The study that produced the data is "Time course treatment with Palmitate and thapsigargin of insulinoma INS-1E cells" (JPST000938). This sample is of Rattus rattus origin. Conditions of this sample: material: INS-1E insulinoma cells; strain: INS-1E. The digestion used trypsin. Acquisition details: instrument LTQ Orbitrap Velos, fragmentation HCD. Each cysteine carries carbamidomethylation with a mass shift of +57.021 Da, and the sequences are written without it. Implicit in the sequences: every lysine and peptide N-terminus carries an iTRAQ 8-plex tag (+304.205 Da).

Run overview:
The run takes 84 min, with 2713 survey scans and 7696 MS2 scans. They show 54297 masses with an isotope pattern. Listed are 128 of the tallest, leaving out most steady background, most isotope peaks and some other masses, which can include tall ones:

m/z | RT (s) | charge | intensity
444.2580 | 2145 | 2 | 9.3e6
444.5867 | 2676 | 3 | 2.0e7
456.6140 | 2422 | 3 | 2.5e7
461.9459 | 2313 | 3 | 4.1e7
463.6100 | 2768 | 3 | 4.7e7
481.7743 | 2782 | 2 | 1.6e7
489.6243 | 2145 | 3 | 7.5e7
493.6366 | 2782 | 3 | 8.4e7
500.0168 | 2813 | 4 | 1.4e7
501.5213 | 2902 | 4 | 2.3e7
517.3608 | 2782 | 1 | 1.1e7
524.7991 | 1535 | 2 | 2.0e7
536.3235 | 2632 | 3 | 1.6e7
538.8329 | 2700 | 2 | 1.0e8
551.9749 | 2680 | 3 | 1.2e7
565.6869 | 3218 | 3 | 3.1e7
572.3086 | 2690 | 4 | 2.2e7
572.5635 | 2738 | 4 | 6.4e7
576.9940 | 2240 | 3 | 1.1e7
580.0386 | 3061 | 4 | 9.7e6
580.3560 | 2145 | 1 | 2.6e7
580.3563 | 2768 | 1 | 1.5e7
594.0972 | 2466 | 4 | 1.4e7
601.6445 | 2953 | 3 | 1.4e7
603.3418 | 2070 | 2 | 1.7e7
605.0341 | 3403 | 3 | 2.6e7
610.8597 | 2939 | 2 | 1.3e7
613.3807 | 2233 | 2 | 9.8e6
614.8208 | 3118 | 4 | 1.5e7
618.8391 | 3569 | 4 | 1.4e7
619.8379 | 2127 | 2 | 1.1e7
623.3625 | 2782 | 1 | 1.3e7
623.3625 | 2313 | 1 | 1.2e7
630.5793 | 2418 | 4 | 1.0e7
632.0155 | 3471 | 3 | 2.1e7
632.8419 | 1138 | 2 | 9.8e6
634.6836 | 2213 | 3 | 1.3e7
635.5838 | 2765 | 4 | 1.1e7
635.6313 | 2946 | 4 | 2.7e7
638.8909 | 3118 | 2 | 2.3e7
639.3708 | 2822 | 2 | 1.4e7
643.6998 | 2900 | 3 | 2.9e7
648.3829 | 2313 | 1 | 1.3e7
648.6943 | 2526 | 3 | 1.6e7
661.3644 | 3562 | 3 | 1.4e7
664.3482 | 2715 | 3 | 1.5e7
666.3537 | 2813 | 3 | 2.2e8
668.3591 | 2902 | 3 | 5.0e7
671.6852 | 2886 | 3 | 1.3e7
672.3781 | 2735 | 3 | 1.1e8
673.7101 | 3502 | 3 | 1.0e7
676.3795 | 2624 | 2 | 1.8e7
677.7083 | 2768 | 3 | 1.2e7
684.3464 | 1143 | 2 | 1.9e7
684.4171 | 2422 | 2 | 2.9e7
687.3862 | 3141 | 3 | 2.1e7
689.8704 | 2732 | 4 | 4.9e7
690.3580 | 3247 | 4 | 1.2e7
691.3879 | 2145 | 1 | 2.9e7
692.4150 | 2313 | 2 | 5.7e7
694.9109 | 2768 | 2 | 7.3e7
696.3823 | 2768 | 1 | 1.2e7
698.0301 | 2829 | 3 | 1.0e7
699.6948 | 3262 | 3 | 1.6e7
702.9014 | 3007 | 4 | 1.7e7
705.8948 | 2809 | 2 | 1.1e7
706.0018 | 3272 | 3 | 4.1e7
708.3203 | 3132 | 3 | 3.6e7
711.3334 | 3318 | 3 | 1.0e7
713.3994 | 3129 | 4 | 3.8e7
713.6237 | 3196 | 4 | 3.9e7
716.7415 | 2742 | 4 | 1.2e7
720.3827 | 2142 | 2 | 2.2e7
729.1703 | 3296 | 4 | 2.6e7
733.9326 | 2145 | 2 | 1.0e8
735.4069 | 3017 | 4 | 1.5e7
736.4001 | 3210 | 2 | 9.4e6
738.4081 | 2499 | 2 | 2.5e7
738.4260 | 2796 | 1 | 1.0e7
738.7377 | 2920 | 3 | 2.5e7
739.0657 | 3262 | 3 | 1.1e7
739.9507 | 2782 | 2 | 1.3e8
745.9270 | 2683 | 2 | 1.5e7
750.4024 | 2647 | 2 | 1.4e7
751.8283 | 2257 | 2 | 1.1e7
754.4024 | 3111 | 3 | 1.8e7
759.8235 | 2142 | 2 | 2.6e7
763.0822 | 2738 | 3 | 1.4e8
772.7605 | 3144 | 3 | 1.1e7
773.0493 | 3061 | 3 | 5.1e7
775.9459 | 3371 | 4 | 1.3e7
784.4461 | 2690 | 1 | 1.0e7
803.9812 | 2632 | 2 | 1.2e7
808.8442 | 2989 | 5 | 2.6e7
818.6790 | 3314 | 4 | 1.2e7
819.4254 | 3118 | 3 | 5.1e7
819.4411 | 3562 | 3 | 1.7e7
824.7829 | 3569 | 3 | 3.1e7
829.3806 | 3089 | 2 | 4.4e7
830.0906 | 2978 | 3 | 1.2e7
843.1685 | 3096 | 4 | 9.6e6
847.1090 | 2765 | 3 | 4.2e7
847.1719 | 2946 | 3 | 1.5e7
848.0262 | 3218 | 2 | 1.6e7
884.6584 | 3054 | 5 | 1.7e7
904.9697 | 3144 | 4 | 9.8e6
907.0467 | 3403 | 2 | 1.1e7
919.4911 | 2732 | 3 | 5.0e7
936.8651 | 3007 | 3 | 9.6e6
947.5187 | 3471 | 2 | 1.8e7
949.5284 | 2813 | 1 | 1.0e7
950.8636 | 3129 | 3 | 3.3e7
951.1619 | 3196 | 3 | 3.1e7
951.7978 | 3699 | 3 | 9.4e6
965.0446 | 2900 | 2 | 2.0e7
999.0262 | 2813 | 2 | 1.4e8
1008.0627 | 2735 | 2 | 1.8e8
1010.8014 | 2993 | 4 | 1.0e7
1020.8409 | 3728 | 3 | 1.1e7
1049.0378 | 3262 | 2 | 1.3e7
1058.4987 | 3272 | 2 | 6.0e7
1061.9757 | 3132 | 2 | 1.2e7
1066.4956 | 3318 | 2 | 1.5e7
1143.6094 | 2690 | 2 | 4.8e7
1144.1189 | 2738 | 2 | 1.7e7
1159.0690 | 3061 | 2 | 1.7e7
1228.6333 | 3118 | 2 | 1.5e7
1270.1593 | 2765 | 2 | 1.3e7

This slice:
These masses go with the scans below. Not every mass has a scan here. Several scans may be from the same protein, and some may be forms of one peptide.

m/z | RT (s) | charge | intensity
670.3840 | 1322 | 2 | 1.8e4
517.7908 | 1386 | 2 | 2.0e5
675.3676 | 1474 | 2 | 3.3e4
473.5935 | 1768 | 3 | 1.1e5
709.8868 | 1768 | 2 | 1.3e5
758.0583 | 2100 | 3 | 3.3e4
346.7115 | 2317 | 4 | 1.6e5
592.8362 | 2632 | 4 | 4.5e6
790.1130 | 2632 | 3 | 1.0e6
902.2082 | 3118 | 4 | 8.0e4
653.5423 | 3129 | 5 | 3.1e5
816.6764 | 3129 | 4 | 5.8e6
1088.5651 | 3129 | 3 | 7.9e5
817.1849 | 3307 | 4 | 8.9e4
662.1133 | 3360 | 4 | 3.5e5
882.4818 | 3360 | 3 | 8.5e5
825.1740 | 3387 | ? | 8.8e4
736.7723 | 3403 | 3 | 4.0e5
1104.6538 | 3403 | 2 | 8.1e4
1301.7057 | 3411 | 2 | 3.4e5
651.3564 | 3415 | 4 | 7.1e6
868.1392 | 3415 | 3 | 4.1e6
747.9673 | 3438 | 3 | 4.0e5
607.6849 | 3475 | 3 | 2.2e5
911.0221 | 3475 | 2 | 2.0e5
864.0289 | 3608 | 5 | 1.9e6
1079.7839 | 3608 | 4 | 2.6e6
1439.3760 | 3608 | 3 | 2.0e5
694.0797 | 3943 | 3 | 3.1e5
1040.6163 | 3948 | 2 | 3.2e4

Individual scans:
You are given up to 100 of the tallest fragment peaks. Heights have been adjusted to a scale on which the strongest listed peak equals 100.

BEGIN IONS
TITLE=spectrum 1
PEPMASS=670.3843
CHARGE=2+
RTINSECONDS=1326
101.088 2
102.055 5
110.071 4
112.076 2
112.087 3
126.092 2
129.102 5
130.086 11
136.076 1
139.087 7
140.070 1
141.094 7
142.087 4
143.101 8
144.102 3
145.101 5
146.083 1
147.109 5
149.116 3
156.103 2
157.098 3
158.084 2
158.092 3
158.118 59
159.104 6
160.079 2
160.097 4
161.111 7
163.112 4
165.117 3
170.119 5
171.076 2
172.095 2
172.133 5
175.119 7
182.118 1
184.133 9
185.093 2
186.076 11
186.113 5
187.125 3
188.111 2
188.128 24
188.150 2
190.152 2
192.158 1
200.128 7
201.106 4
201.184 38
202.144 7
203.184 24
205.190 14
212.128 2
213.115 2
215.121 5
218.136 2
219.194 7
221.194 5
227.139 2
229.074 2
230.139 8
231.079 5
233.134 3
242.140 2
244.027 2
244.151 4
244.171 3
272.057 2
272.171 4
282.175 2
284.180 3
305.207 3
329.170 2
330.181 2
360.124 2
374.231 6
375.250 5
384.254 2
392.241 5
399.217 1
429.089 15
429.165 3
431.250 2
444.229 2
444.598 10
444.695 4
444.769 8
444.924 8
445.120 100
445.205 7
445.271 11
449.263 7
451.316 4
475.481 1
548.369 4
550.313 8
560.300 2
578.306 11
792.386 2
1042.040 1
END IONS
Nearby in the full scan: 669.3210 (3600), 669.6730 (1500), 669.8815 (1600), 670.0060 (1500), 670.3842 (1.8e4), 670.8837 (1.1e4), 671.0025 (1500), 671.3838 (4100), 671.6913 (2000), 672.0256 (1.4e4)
Putative peptide: SGEVDPK
Assignment confidence: fairly confident
Source protein: B-TFIID TATA-box binding protein associated factor 1 (Btaf1, F1LW16, Rattus norvegicus)
Assignments:
- y1, 451.316
- y2, 548.369
- b1, 392.241
- b2, 449.263
- b3, 578.306
- b2-H2O, 431.250
- b3-H2O, 560.300
- a3, 550.313
- imm E, 102.055
- tag ion, 305.207

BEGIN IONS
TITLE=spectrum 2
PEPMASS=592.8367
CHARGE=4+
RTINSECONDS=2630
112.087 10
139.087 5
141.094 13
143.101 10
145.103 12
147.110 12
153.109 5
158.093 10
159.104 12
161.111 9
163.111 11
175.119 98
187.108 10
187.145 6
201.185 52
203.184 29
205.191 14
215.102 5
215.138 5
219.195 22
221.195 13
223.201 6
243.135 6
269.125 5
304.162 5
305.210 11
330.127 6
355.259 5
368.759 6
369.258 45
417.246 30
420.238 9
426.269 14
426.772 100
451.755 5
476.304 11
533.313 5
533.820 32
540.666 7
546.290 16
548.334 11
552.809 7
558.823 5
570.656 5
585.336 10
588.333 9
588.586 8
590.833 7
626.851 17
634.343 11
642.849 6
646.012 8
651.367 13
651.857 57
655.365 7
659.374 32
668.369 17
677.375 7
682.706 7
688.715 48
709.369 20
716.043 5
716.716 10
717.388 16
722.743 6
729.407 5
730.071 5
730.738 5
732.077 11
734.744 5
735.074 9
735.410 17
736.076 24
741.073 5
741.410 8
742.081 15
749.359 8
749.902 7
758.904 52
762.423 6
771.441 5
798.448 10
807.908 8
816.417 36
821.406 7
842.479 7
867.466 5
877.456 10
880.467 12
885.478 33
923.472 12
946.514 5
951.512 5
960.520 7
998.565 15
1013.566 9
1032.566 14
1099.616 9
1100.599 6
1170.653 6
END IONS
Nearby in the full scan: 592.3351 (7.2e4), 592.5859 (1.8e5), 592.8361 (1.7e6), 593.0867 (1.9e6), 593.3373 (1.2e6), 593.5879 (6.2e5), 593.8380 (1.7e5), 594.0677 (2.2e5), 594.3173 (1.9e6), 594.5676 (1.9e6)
Putative peptide: KDVDDATLSRLELER
Assignment confidence: confident
Source protein: Peripherin (Prph, P21807, Rattus norvegicus)
Assignments:
- y1, 175.119
- y2, 304.162
- y3, 417.246
- y4, 546.290
- y5, 659.374
- y7(2+), 451.755
- y9(2+), 558.823
- y11(2+), 651.857
- y12(2+), 709.369
- y13(2+), 758.904
- y14(2+), 816.417
- b1(2+), 369.258
- b2(2+), 426.772
- b3(2+), 476.304
- b4(2+), 533.820
- b6(2+), 626.851
- b7(2+), 677.375
- b10(3+), 570.656
- b12(3+), 651.367
- b14(3+), 732.077
- y1-NH3, 158.093
- y6-NH3, 798.448
- y7-NH3, 885.478
- y8-NH3, 998.565
- y9-NH3, 1099.616
- y10-NH3, 1170.653
- y10-H2O(2+), 585.336
- y11-H2O(2+), 642.849
- y13-H2O(2+), 749.902
- y14-NH3(2+), 807.908
- b7-H2O(2+), 668.369
- precursor-H2O(4+), 588.333
- precursor-NH3(4+), 588.586
- DV-CO internal, 187.108
- TL-CO internal, 187.145
- DV internal, 215.102
- TL internal, 215.138
- LE internal, 243.135
- DVD internal, 330.127
- imm R-NH3, 112.087
- tag ion, 305.210

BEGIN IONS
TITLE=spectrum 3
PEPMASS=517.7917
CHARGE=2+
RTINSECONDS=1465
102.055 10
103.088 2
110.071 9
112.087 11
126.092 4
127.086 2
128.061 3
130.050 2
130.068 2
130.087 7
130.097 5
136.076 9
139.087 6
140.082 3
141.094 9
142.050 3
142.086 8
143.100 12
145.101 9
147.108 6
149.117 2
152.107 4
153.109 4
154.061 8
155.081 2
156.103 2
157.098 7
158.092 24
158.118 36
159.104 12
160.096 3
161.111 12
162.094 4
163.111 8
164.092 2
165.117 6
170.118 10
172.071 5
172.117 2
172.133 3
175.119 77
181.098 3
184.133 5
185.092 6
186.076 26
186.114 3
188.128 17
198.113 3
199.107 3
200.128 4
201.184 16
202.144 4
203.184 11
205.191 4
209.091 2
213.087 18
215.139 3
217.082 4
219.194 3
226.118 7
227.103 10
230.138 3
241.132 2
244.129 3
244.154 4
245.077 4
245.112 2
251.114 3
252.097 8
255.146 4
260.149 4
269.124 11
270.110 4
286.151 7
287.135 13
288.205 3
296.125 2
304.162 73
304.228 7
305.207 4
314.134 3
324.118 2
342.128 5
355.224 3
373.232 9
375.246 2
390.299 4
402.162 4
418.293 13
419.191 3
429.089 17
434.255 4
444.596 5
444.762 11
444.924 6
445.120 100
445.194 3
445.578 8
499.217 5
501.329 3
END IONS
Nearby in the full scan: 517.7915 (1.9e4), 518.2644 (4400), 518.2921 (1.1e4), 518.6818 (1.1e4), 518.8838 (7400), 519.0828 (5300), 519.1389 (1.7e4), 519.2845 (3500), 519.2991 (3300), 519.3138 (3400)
Putative peptide: no reliable match

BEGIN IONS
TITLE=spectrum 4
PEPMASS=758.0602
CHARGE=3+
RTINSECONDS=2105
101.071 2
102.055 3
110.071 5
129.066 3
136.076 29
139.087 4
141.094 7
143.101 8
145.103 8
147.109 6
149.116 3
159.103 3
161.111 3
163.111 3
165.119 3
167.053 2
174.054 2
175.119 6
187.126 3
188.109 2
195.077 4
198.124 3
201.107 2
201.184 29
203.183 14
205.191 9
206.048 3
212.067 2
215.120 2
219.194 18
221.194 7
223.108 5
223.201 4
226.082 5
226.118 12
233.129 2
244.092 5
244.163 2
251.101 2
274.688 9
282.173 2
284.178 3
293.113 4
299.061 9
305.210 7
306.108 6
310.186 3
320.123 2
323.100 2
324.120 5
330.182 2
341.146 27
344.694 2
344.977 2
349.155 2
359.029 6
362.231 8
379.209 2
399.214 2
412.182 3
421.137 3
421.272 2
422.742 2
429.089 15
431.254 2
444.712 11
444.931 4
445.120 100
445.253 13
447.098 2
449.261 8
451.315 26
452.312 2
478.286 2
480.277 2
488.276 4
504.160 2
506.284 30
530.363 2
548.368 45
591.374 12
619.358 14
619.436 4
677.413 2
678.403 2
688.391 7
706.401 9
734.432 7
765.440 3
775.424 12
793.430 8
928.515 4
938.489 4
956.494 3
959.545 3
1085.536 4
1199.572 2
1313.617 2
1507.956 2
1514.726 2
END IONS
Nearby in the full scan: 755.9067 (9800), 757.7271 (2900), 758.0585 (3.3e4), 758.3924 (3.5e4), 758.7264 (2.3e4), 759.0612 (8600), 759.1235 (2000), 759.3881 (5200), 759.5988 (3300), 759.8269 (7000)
Putative peptide: GSGISSYENNPQDAPK
Assignment confidence: confident
Source protein: Ectonucleoside triphosphate diphosphohydrolase 3 (Entpd3, A0A0G2K5S7, Rattus norvegicus)
Assignments:
- y1, 451.315
- y2, 548.368
- y2(2+), 274.688
- y4, 734.432
- y6, 959.545
- y6(2+), 480.277
- b1, 362.231
- b2, 449.261
- b3, 506.284
- b5, 706.401
- b6, 793.430
- b7, 956.494
- b8, 1085.536
- b9, 1199.572
- b10, 1313.617
- y2-H2O, 530.363
- y5-H2O(2+), 422.742
- b2-H2O, 431.254
- b3-H2O, 488.276
- b5-H2O, 688.391
- b6-H2O, 775.424
- b7-H2O, 938.489
- a2, 421.272
- a3, 478.286
- a5, 678.403
- a6, 765.440
- PQD internal, 341.146
- PQDA internal, 412.182
- imm Q, 101.071
- imm E, 102.055
- imm Y, 136.076
- tag ion, 305.210
- y1 iso1, 452.312

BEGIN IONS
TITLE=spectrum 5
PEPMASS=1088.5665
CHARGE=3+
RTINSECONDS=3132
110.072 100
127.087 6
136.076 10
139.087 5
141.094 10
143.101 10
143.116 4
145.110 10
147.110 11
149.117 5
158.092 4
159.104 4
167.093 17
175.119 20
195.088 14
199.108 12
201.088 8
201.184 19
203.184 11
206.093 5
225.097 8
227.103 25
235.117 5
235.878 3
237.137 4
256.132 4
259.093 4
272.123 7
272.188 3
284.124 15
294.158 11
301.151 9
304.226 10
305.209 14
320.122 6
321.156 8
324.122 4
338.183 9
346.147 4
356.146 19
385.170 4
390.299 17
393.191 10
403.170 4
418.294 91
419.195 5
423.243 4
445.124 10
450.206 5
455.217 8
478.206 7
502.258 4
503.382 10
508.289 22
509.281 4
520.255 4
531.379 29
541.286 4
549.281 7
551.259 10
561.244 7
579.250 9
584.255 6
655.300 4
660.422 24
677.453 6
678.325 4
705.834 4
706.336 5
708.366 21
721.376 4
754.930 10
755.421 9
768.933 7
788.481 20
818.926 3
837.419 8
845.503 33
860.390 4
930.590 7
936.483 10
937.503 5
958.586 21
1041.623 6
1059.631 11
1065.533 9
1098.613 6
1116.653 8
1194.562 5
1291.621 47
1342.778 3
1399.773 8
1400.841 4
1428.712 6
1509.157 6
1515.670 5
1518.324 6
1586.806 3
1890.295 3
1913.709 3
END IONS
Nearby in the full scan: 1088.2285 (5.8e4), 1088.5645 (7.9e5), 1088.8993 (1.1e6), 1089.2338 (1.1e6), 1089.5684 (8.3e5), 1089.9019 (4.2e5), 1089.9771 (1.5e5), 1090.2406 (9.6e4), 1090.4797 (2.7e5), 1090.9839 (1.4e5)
Putative peptide: LLEQGITGPEGHVLSHPEEVEAEAVYR
Assignment confidence: confident
Source protein: Dihydropyrimidinase-related protein 4 (Dpysl4, Q62951, Rattus norvegicus)
Assignments:
- y1, 175.119
- y2, 338.183
- y4, 508.289
- y6, 708.366
- y7, 837.419
- y8, 936.483
- y9, 1065.533
- y10, 1194.562
- y11, 1291.621
- b1, 418.294
- b2, 531.379
- b3, 660.422
- b4, 788.481
- b5, 845.503
- b6, 958.586
- b7, 1059.631
- b8, 1116.653
- b11, 1399.773
- b12(2+), 768.933
- y1-NH3, 158.092
- y2-NH3, 321.156
- y12-H2O(2+), 705.834
- y12-NH3(2+), 706.336
- b7-H2O, 1041.623
- a1, 390.299
- a2, 503.382
- a6, 930.590
- GH-CO internal, 167.093
- GH internal, 195.088
- PE-CO internal, 199.108
- EA internal, 201.088
- SH internal, 225.097
- PE internal, 227.103
- HP internal, 235.117
- HV internal, 237.137
- TGP internal, 256.132
- EE internal, 259.093
- AEA internal, 272.123
- GPE internal, 284.124
- GHV internal, 294.158
- PEE internal, 356.146
- TGPE internal, 385.170
- PEEV internal, 455.217
- PEGHV internal, 520.255
- PEEVE internal, 584.255
- PEEVEA internal, 655.300
- imm H, 110.072
- imm Y, 136.076
- tag ion, 305.209

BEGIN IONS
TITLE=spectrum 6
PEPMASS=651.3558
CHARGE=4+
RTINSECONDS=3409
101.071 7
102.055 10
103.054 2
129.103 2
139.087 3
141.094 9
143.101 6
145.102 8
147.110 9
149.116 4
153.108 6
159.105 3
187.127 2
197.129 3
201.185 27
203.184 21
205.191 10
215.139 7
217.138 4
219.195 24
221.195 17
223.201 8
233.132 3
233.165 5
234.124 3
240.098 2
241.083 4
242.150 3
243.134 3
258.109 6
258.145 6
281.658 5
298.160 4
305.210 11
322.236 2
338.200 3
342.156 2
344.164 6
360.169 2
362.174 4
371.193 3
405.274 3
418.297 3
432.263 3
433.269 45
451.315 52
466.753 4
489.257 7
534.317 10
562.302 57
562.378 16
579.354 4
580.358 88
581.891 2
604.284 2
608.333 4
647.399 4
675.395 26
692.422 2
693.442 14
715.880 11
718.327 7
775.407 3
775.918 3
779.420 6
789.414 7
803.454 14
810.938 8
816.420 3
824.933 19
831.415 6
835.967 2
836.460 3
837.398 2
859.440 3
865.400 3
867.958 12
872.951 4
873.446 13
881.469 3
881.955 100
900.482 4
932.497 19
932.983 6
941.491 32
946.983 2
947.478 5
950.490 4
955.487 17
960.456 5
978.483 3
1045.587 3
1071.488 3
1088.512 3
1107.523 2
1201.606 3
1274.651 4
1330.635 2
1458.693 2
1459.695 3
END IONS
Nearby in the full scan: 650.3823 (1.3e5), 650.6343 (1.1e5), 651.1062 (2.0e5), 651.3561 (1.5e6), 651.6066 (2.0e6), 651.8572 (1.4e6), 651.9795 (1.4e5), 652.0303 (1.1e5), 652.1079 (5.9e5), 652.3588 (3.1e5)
Putative peptide: QELQELNDRFANFIEK
Assignment confidence: confident
Source protein: Peripherin (Prph, P21807, Rattus norvegicus)
Assignments:
- y1, 451.315
- y2, 580.358
- y3, 693.442
- y10(2+), 779.420
- y11(2+), 835.967
- y12(2+), 900.482
- b1, 433.269
- b3, 675.395
- b4, 803.454
- b5, 932.497
- b6, 1045.587
- b8, 1274.651
- b9(2+), 715.880
- b10(2+), 789.414
- b11(2+), 824.933
- b12(2+), 881.955
- b13(2+), 955.487
- b11-NH3(2+), 816.420
- b12-H2O(2+), 872.951
- b12-NH3(2+), 873.446
- b13-NH3(2+), 946.983
- a1, 405.274
- a2, 534.317
- a3, 647.399
- EL-CO internal, 215.139
- QE-H2O internal, 240.098
- LQ internal, 242.150
- EL internal, 243.134
- QE internal, 258.109
- ELQ internal, 371.193
- RFAN internal, 489.257
- imm Q, 101.071
- imm E, 102.055
- tag ion, 305.210
- y11(2+) iso1, 836.460
- b13-NH3(2+) iso1, 947.478

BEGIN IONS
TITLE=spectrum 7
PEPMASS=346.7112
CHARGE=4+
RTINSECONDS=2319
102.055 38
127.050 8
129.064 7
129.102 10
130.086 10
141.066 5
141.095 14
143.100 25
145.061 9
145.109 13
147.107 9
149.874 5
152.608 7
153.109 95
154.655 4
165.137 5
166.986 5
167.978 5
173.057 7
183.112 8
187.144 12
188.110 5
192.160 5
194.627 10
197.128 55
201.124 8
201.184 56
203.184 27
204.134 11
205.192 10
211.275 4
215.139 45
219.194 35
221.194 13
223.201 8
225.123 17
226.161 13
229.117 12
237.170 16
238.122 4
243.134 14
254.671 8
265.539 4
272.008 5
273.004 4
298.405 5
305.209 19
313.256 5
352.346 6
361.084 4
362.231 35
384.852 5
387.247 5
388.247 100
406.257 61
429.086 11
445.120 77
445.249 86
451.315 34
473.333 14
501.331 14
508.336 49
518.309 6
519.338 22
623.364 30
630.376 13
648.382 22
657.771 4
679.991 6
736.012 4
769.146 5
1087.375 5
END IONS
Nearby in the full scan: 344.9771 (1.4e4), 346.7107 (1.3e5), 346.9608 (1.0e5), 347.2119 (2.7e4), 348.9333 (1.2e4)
Putative peptide: TIELDGK
Assignment confidence: leaning
Runners-up: TLEIDGK (doubtful)
Source protein: Ras-related protein Rab-1A (Rab1A, Q6NYB7, Rattus norvegicus) (or a close relative)
Assignments (first sequence):
- y1, 451.315
- y1(2+), 226.161
- y2, 508.336
- y2(2+), 254.671
- y3, 623.364
- b1, 406.257
- b2, 519.338
- b3, 648.382
- b2-H2O, 501.331
- b3-H2O, 630.376
- imm E, 102.055
- tag ion, 305.209

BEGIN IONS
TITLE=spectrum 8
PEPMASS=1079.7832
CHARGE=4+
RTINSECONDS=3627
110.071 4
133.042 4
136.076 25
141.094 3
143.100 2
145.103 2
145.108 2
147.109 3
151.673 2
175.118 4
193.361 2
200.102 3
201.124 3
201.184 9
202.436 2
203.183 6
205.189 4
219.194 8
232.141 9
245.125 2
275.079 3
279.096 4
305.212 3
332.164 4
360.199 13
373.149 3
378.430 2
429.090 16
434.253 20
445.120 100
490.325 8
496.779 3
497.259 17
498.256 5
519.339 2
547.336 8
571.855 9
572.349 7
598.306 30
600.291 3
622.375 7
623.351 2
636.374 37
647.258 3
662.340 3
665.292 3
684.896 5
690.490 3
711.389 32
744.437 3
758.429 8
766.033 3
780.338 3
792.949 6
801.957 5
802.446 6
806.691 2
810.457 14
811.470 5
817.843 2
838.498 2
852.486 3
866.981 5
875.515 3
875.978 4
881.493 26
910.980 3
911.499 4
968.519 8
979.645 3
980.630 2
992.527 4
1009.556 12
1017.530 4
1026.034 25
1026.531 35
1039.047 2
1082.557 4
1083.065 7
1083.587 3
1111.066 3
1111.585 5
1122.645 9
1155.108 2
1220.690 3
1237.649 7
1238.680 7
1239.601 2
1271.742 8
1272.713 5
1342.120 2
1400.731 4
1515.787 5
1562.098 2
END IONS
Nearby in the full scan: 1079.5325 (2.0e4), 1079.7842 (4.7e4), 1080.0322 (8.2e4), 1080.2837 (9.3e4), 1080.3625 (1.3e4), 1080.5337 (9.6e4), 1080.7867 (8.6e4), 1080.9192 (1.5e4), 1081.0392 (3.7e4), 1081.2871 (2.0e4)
Putative peptide: EIKYEPFSFADDIGSNNCGYYDLQAVLTHQGR
Assignment confidence: confident
Source protein: Ubiquitin carboxyl-terminal hydrolase (Usp14, Q5U2N2, Rattus norvegicus)
Assignments:
- y1, 175.118
- y2, 232.141
- y3, 360.199
- y4, 497.259
- y5, 598.306
- y5(3+), 200.102
- y6, 711.389
- y7, 810.457
- y8, 881.493
- y9, 1009.556
- y10, 1122.645
- y11, 1237.649
- y12, 1400.731
- b1, 434.253
- b2, 547.336
- b3, 979.645
- b3(2+), 490.325
- b4(2+), 571.855
- b5, 1271.742
- b5(2+), 636.374
- b6(2+), 684.896
- b7(2+), 758.429
- b8(2+), 801.957
- b11(2+), 968.519
- b12(2+), 1026.034
- b13(2+), 1082.557
- b14(2+), 1111.066
- y9-NH3, 992.527
- b8-H2O(2+), 792.949
- b9-NH3(2+), 866.981
- b12-NH3(2+), 1017.530
- a2, 519.339
- PF internal, 245.125
- NC internal, 275.079
- YD internal, 279.096
- PFS internal, 332.164
- GSNN internal, 373.149
- PFSFAD internal, 665.292
- IKYE internal, 838.498
- imm H, 110.071
- imm C(cam), 133.042
- imm Y, 136.076
- tag ion, 305.212
- y4 iso1, 498.256
- b4(2+) iso1, 572.349
- b8(2+) iso1, 802.446
- y7 iso1, 811.470
- b12(2+) iso1, 1026.531
- b13(2+) iso1, 1083.065
- b14(2+) iso1, 1111.585

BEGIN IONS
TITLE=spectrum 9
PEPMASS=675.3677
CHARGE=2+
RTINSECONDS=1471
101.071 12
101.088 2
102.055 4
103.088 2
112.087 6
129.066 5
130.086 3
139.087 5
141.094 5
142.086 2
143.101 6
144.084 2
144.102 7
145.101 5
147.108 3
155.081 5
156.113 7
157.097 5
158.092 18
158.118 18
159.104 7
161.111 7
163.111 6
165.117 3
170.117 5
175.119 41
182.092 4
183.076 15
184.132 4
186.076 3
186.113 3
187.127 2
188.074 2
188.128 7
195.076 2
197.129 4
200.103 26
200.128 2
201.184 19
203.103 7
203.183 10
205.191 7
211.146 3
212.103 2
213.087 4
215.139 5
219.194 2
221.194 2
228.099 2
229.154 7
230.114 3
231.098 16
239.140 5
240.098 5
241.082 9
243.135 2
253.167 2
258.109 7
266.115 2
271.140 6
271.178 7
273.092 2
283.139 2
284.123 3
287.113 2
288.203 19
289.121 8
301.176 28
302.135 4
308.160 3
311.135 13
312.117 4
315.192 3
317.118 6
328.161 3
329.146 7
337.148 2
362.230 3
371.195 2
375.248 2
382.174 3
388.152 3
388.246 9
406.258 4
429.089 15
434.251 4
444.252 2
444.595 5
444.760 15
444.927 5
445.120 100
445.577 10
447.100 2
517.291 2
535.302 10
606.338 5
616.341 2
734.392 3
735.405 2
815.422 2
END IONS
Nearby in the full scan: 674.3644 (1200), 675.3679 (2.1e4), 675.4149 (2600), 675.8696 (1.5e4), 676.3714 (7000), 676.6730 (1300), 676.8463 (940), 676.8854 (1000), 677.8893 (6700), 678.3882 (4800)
Putative peptide: TEAQAQELR
Assignment confidence: confident
Source protein: FYVE and coiled-coil domain-containing protein 1 (Fyco1, D3Z9D2, Rattus norvegicus)
Assignments:
- y1, 175.119
- y2, 288.203
- y5, 616.341
- y7, 815.422
- b1, 406.258
- b2, 535.302
- b3, 606.338
- b4, 734.392
- y1-NH3, 158.092
- y2-NH3, 271.178
- b2-H2O, 517.291
- imm Q, 101.071
- imm E, 102.055
- imm R-NH3, 112.087
- b4 iso1, 735.405

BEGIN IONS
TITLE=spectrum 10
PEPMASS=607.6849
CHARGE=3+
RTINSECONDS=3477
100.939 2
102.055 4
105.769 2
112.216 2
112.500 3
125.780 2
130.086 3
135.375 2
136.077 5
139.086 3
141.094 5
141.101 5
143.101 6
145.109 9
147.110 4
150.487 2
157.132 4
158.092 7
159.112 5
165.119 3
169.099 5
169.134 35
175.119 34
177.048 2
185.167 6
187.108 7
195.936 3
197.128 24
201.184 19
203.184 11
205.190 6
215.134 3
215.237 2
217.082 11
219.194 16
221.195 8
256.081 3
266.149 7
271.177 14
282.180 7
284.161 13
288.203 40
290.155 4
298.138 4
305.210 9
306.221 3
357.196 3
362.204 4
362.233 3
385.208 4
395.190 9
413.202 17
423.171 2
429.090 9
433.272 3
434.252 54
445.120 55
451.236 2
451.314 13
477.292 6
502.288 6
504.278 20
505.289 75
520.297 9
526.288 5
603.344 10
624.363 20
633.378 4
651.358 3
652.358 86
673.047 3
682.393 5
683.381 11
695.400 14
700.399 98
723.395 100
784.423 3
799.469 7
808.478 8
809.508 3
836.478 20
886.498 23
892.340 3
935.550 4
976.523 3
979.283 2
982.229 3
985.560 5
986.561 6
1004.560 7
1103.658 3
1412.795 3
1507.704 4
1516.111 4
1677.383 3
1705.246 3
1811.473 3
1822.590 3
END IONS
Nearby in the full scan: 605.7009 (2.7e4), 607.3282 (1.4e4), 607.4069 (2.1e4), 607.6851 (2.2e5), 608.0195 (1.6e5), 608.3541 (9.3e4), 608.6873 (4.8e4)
Putative peptide: EAFAIVSVPVSEIR
Assignment confidence: confident
Source protein: Inositol 1,4,5-trisphosphate-gated calcium channel ITPR3 (Itpr3, Q63269, Rattus norvegicus)
Assignments:
- y1, 175.119
- y2, 288.203
- y4, 504.278
- y5, 603.344
- y6, 700.399
- y7, 799.469
- y8, 886.498
- y9, 985.560
- b1, 434.252
- b2, 505.289
- b3, 652.358
- b4, 723.395
- b5, 836.478
- b6, 935.550
- y1-NH3, 158.092
- y2-NH3, 271.177
- y6-H2O, 682.393
- y6-NH3, 683.381
- b7-H2O, 1004.560
- a2, 477.292
- a3, 624.363
- a4, 695.400
- a5, 808.478
- VS-CO internal, 159.112
- VS-H2O internal, 169.099
- VP-CO internal, 169.134
- VS internal, 187.108
- VP internal, 197.128
- SE internal, 217.082
- SVP-H2O internal, 266.149
- SVP internal, 284.161
- PVSE internal, 413.202
- PVSEI internal, 526.288
- imm E, 102.055
- tag ion, 305.210

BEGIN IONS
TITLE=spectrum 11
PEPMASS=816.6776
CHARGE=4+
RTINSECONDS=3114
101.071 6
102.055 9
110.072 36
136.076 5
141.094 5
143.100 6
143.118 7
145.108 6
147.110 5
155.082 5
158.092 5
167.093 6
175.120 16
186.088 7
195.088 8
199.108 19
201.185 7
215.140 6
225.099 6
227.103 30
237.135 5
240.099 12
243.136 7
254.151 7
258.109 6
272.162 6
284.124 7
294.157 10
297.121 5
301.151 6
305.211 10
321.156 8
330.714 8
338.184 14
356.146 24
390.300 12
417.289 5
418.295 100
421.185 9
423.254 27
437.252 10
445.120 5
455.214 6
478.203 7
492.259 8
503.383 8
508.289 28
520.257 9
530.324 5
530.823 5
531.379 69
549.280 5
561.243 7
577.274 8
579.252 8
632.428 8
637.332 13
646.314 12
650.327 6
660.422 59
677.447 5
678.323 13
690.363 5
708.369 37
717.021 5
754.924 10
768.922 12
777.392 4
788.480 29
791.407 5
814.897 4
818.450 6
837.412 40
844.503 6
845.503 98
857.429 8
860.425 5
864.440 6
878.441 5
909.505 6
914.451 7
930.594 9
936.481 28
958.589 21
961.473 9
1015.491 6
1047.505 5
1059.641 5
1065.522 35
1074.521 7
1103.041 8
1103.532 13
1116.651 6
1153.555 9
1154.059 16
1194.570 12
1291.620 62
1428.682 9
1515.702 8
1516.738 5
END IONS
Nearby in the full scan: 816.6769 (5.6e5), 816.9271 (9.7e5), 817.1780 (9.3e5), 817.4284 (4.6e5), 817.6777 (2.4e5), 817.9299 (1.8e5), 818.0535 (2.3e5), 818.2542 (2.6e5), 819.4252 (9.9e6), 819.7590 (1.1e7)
Same neutral mass as scan 5, in a different charge state and at about the same time. Shared peaks include scan 5's y2, y4, y6, y7, y8, y9, y10 and y11.
Putative peptide: LLEQGITGPEGHVLSHPEEVEAEAVYR
Assignment confidence: confident
Source protein: Dihydropyrimidinase-related protein 4 (Dpysl4, Q62951, Rattus norvegicus)
Assignments:
- y1, 175.120
- y2, 338.184
- y3, 437.252
- y4, 508.289
- y5, 637.332
- y6, 708.369
- y7, 837.412
- y8, 936.481
- y9, 1065.522
- y10, 1194.570
- y11, 1291.620
- y11(2+), 646.314
- y12, 1428.682
- y13, 1515.702
- y14(2+), 814.897
- y15(2+), 864.440
- y17(2+), 961.473
- y19(2+), 1074.521
- y20(2+), 1103.041
- y21(2+), 1153.555
- b1, 418.295
- b2, 531.379
- b3, 660.422
- b4, 788.480
- b5, 845.503
- b6, 958.589
- b7, 1059.641
- b8, 1116.651
- b12(2+), 768.922
- b13(2+), 818.450
- y1-NH3, 158.092
- y2-NH3, 321.156
- y6-H2O, 690.363
- y9-H2O, 1047.505
- b15-H2O(2+), 909.505
- a1, 390.300
- a2, 503.383
- a3, 632.428
- a6, 930.594
- GP internal, 155.082
- GH-CO internal, 167.093
- QG internal, 186.088
- GH internal, 195.088
- PE-CO internal, 199.108
- IT internal, 215.140
- SH internal, 225.099
- PE internal, 227.103
- HV internal, 237.135
- EQ-H2O internal, 240.099
- LE internal, 243.136
- GIT-H2O internal, 254.151
- EQ internal, 258.109
- GIT internal, 272.162
- GPE internal, 284.124
- GHV internal, 294.157
- PEE internal, 356.146
- PEGH internal, 421.185
- PEEV internal, 455.214
- PEGHV internal, 520.257
- imm Q, 101.071
- imm E, 102.055
- imm H, 110.072
- imm Y, 136.076
- tag ion, 305.211
- y20(2+) iso1, 1103.532
- y21(2+) iso1, 1154.059

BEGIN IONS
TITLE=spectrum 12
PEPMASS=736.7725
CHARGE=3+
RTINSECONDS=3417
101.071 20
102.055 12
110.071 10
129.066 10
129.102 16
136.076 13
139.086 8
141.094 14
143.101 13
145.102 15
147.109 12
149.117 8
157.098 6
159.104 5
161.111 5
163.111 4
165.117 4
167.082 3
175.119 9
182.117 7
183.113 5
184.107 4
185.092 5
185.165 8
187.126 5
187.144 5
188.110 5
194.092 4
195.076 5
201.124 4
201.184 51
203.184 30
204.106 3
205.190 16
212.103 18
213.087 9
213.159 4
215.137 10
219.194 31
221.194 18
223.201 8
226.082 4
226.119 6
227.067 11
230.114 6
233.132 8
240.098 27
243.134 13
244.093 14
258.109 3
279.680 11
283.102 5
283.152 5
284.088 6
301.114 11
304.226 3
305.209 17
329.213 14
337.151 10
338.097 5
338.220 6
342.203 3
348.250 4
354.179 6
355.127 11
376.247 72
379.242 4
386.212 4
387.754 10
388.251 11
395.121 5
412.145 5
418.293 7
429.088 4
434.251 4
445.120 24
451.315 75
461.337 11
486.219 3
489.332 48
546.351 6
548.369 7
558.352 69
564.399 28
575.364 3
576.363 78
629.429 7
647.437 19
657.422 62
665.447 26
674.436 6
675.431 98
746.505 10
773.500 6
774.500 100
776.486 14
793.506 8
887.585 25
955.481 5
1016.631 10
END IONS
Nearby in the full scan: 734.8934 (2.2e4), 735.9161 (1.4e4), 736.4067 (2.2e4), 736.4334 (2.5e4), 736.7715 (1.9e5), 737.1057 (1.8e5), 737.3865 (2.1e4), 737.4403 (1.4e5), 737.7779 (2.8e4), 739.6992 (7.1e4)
Putative peptide: ALSVVLEQDGVQTLK
Assignment confidence: confident
Source protein: HBS1-like protein (Hbs1l, Q6AXM7, Rattus norvegicus)
Assignments:
- y1, 451.315
- y2, 564.399
- y3, 665.447
- y4, 793.506
- b1, 376.247
- b2, 489.332
- b3, 576.363
- b4, 675.431
- b5, 774.500
- b6, 887.585
- b7, 1016.631
- y3-H2O, 647.437
- y4-NH3, 776.486
- y4-H2O(2+), 388.251
- b3-H2O, 558.352
- b4-H2O, 657.422
- a1, 348.250
- a2, 461.337
- a3, 548.369
- a5, 746.505
- GV-CO internal, 129.102
- GV internal, 157.098
- LS-H2O internal, 183.113
- VL-CO internal, 185.165
- TL-CO internal, 187.144
- LS internal, 201.124
- QT-H2O internal, 212.103
- VL internal, 213.159
- TL internal, 215.137
- QT internal, 230.114
- EQ-H2O internal, 240.098
- LE internal, 243.134
- QD internal, 244.093
- EQ internal, 258.109
- QDG internal, 301.114
- VLE internal, 342.203
- LEQD internal, 486.219
- imm Q, 101.071
- imm E, 102.055
- tag ion, 305.209

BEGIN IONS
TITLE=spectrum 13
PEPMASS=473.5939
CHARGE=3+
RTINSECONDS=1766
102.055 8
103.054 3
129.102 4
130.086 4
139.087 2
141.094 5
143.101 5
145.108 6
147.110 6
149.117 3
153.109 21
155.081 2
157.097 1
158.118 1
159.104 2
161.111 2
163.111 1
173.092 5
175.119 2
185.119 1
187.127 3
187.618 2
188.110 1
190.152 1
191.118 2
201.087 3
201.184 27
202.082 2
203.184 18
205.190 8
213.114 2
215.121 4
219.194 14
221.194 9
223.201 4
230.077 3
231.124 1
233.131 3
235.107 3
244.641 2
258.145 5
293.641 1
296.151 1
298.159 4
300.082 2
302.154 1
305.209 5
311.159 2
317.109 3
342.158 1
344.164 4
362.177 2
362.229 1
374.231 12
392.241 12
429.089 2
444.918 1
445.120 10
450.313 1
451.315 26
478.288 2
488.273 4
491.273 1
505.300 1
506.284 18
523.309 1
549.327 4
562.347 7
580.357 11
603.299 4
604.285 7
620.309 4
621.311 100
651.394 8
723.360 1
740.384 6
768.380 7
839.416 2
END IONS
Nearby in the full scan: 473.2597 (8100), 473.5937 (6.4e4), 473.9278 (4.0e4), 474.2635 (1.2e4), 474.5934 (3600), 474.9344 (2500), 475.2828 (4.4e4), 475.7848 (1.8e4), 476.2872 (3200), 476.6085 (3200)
Putative peptide: SNDFAEK
Assignment confidence: confident
Source protein: Lysocardiolipin acyltransferase 1 (Lclat1, A0ABK0LNG8, Rattus norvegicus)
Assignments:
- y1, 451.315
- y2, 580.357
- y3, 651.394
- b1, 392.241
- b2, 506.284
- b3, 621.311
- b4, 768.380
- b5, 839.416
- y2-H2O, 562.347
- b2-H2O, 488.273
- b3-H2O, 603.299
- b3-NH3, 604.285
- a2, 478.288
- a4, 740.384
- AE-CO internal, 173.092
- AE internal, 201.087
- ND-CO internal, 202.082
- ND internal, 230.077
- imm E, 102.055
- tag ion, 305.209

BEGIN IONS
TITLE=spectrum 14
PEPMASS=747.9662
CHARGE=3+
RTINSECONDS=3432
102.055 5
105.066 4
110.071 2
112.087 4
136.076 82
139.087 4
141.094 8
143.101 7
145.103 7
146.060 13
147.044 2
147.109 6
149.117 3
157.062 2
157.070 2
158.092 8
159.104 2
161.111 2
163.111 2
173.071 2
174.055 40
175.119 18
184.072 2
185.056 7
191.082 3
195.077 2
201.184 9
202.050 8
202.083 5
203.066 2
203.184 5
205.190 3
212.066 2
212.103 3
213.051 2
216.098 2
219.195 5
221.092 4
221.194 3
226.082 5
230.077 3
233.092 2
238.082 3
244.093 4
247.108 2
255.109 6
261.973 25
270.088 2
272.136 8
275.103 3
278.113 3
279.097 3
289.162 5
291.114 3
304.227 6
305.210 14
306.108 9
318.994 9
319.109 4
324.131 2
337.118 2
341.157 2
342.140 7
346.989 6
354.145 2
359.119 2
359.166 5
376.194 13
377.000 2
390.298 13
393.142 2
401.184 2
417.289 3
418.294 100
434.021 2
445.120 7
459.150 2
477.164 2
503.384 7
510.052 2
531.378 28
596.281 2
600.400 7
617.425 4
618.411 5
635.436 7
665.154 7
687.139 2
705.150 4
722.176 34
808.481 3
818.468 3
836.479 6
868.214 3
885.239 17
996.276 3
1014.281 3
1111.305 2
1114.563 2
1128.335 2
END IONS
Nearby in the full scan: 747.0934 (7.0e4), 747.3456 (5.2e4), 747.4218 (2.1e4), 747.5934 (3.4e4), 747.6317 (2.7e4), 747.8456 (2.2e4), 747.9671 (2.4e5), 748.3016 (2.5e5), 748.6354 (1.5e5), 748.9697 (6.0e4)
Putative peptide: not identified

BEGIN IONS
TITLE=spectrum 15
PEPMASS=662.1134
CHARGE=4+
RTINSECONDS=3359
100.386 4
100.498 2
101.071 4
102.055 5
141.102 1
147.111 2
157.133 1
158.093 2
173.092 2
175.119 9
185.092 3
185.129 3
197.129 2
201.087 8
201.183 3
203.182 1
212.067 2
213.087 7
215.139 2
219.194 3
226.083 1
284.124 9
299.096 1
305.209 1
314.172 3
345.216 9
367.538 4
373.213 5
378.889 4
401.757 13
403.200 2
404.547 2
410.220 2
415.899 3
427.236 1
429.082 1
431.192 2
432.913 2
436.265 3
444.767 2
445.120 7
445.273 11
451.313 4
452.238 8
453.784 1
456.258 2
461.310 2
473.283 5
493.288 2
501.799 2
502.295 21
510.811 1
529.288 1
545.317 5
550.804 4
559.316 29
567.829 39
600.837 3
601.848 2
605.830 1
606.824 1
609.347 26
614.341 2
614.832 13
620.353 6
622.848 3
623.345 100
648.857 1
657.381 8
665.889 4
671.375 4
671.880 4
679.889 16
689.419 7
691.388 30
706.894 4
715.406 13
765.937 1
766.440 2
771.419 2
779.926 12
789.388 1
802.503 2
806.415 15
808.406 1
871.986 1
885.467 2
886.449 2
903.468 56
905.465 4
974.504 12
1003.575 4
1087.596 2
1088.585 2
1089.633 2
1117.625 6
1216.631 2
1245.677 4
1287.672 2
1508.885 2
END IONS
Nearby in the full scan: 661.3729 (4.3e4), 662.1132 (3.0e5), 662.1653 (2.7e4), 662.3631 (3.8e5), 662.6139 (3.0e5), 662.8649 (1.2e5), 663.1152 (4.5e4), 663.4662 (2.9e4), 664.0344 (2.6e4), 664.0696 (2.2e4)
Putative peptide: RIDLSNNQIAEIAPDAFQGLR
Assignment confidence: confident
Source protein: Slit homolog 1 protein (Slit1, O88279, Rattus norvegicus)
Assignments:
- y1, 175.119
- y4, 473.283
- y5, 620.353
- y6, 691.388
- y7, 806.415
- y8, 903.468
- y8(2+), 452.238
- y9, 974.504
- y10, 1087.596
- y11, 1216.631
- y12, 1287.672
- b1, 461.310
- b3, 689.419
- b4, 802.503
- b4(2+), 401.757
- b5(2+), 445.273
- b6, 1003.575
- b6(2+), 502.295
- b7, 1117.625
- b7(2+), 559.316
- b8, 1245.677
- b8(2+), 623.345
- b9(2+), 679.889
- b10(2+), 715.406
- b11(2+), 779.926
- b13(2+), 871.986
- y1-NH3, 158.093
- y4-NH3, 456.258
- y7-NH3, 789.388
- y8-NH3, 886.449
- b5-H2O(2+), 436.265
- b6-H2O(2+), 493.288
- b7-NH3(2+), 550.804
- b8-H2O(2+), 614.341
- b8-NH3(2+), 614.832
- b9-NH3(2+), 671.375
- b10-NH3(2+), 706.894
- b11-NH3(2+), 771.419
- a7, 1089.633
- IA-CO internal, 157.133
- AE-CO internal, 173.092
- PD-CO internal, 185.092
- IA internal, 185.129
- AE internal, 201.087
- PD internal, 213.087
- APD internal, 284.124
- IAE internal, 314.172
- NQIA internal, 427.236
- PDAF internal, 431.192
- imm Q, 101.071
- imm E, 102.055
- tag ion, 305.209
- b9-NH3(2+) iso1, 671.880
- y10 iso1, 1088.585

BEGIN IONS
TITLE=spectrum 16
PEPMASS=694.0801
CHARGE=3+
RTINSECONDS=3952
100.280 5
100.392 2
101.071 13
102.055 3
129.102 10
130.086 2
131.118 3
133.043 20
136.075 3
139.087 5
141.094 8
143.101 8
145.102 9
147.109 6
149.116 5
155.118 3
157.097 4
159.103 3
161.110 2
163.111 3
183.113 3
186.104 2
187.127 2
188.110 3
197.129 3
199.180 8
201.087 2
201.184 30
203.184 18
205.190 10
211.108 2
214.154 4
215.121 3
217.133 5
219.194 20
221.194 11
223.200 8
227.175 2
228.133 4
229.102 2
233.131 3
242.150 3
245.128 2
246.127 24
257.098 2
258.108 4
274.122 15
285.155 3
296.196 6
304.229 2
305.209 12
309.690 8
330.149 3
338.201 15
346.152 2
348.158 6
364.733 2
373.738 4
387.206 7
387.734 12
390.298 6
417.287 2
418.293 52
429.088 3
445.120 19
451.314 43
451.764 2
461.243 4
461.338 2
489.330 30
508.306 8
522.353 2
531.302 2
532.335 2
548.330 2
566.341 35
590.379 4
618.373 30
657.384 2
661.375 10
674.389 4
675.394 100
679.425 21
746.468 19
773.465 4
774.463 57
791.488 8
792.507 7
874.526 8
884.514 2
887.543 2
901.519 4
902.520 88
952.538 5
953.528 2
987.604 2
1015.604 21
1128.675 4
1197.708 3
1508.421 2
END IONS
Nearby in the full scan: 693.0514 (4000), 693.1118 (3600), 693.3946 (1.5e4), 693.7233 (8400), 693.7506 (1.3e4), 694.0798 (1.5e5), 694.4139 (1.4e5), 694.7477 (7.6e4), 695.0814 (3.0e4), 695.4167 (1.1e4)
Putative peptide: LAEGVQLLCLIDK
Assignment confidence: confident
Source protein: WD repeat domain 11 (Wdr11, A0A8I6ACB1, Rattus norvegicus)
Assignments:
- y1, 451.314
- y2, 566.341
- y3, 679.425
- y4, 792.507
- y5, 952.538
- y11(3+), 531.302
- b1, 418.293
- b2, 489.330
- b3, 618.373
- b4, 675.394
- b5, 774.463
- b6, 902.520
- b7, 1015.604
- y2-H2O, 548.330
- b4-H2O, 657.384
- b6-H2O, 884.514
- a1, 390.298
- a2, 461.338
- a3, 590.379
- a5, 746.468
- a6, 874.526
- a7, 987.604
- GV-CO internal, 129.102
- GV internal, 157.097
- LL-CO internal, 199.180
- AE internal, 201.087
- QL-CO internal, 214.154
- LL internal, 227.175
- VQ internal, 228.133
- QL internal, 242.150
- LC-CO internal, 246.127
- AEG internal, 258.108
- LC internal, 274.122
- GVQ internal, 285.155
- LLC internal, 387.206
- imm Q, 101.071
- imm E, 102.055
- imm C(cam), 133.043
- tag ion, 305.209
- y5 iso1, 953.528

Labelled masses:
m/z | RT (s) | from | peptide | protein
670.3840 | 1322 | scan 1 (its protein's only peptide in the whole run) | SGEVDPK | Btaf1 (rests on one peptide)
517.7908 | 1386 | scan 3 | not assigned | -
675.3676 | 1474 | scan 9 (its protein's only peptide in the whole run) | TEAQAQELR | Fyco1 (rests on one peptide)
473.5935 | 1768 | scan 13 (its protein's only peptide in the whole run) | SNDFAEK | Lclat1 (rests on one peptide)
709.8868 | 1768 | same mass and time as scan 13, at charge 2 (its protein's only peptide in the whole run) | SNDFAEK | Lclat1 (rests on one peptide)
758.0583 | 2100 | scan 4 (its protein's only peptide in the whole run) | GSGISSYENNPQDAPK | Entpd3 (rests on one peptide)
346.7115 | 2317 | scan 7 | TIELDGK (I or L uncertain) | Rab1A (or a close relative)
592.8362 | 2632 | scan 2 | KDVDDATLSRLELER | Prph
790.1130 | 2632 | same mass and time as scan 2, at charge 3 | KDVDDATLSRLELER | Prph
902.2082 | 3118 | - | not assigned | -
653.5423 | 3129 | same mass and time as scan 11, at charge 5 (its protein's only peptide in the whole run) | LLEQGITGPEGHVLSHPEEVEAEAVYR | Dpysl4 (rests on one peptide)
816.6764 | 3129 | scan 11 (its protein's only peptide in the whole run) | LLEQGITGPEGHVLSHPEEVEAEAVYR | Dpysl4 (rests on one peptide)
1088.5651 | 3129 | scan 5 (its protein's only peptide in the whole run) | LLEQGITGPEGHVLSHPEEVEAEAVYR | Dpysl4 (rests on one peptide)
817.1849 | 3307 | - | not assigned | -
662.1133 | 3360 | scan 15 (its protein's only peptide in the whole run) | RIDLSNNQIAEIAPDAFQGLR | Slit1 (rests on one peptide)
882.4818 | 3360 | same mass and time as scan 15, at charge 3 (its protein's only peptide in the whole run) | RIDLSNNQIAEIAPDAFQGLR | Slit1 (rests on one peptide)
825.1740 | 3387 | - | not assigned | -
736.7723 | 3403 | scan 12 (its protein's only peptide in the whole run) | ALSVVLEQDGVQTLK | Hbs1l (rests on one peptide)
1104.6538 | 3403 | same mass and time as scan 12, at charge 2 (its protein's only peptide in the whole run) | ALSVVLEQDGVQTLK | Hbs1l (rests on one peptide)
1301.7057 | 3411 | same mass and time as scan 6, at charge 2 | QELQELNDRFANFIEK | Prph
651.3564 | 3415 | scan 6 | QELQELNDRFANFIEK | Prph
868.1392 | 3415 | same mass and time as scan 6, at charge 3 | QELQELNDRFANFIEK | Prph
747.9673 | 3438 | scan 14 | not assigned | -
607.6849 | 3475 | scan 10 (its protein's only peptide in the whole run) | EAFAIVSVPVSEIR | Itpr3 (rests on one peptide)
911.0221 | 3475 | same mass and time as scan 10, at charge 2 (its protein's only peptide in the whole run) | EAFAIVSVPVSEIR | Itpr3 (rests on one peptide)
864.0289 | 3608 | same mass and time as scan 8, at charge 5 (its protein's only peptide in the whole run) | EIKYEPFSFADDIGSNNCGYYDLQAVLTHQGR | Usp14 (rests on one peptide)
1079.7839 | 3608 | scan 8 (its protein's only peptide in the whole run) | EIKYEPFSFADDIGSNNCGYYDLQAVLTHQGR | Usp14 (rests on one peptide)
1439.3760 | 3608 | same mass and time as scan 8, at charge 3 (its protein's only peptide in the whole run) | EIKYEPFSFADDIGSNNCGYYDLQAVLTHQGR | Usp14 (rests on one peptide)
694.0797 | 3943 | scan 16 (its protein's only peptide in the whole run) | LAEGVQLLCLIDK | Wdr11 (rests on one peptide)
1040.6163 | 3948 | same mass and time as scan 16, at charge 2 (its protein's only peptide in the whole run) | LAEGVQLLCLIDK | Wdr11 (rests on one peptide)

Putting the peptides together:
- Scans 2 and 6: 2 peptides of Peripherin (Prph, P21807, Rattus norvegicus). These scans cover residues 96-111 and 199-213 of its 468 residues.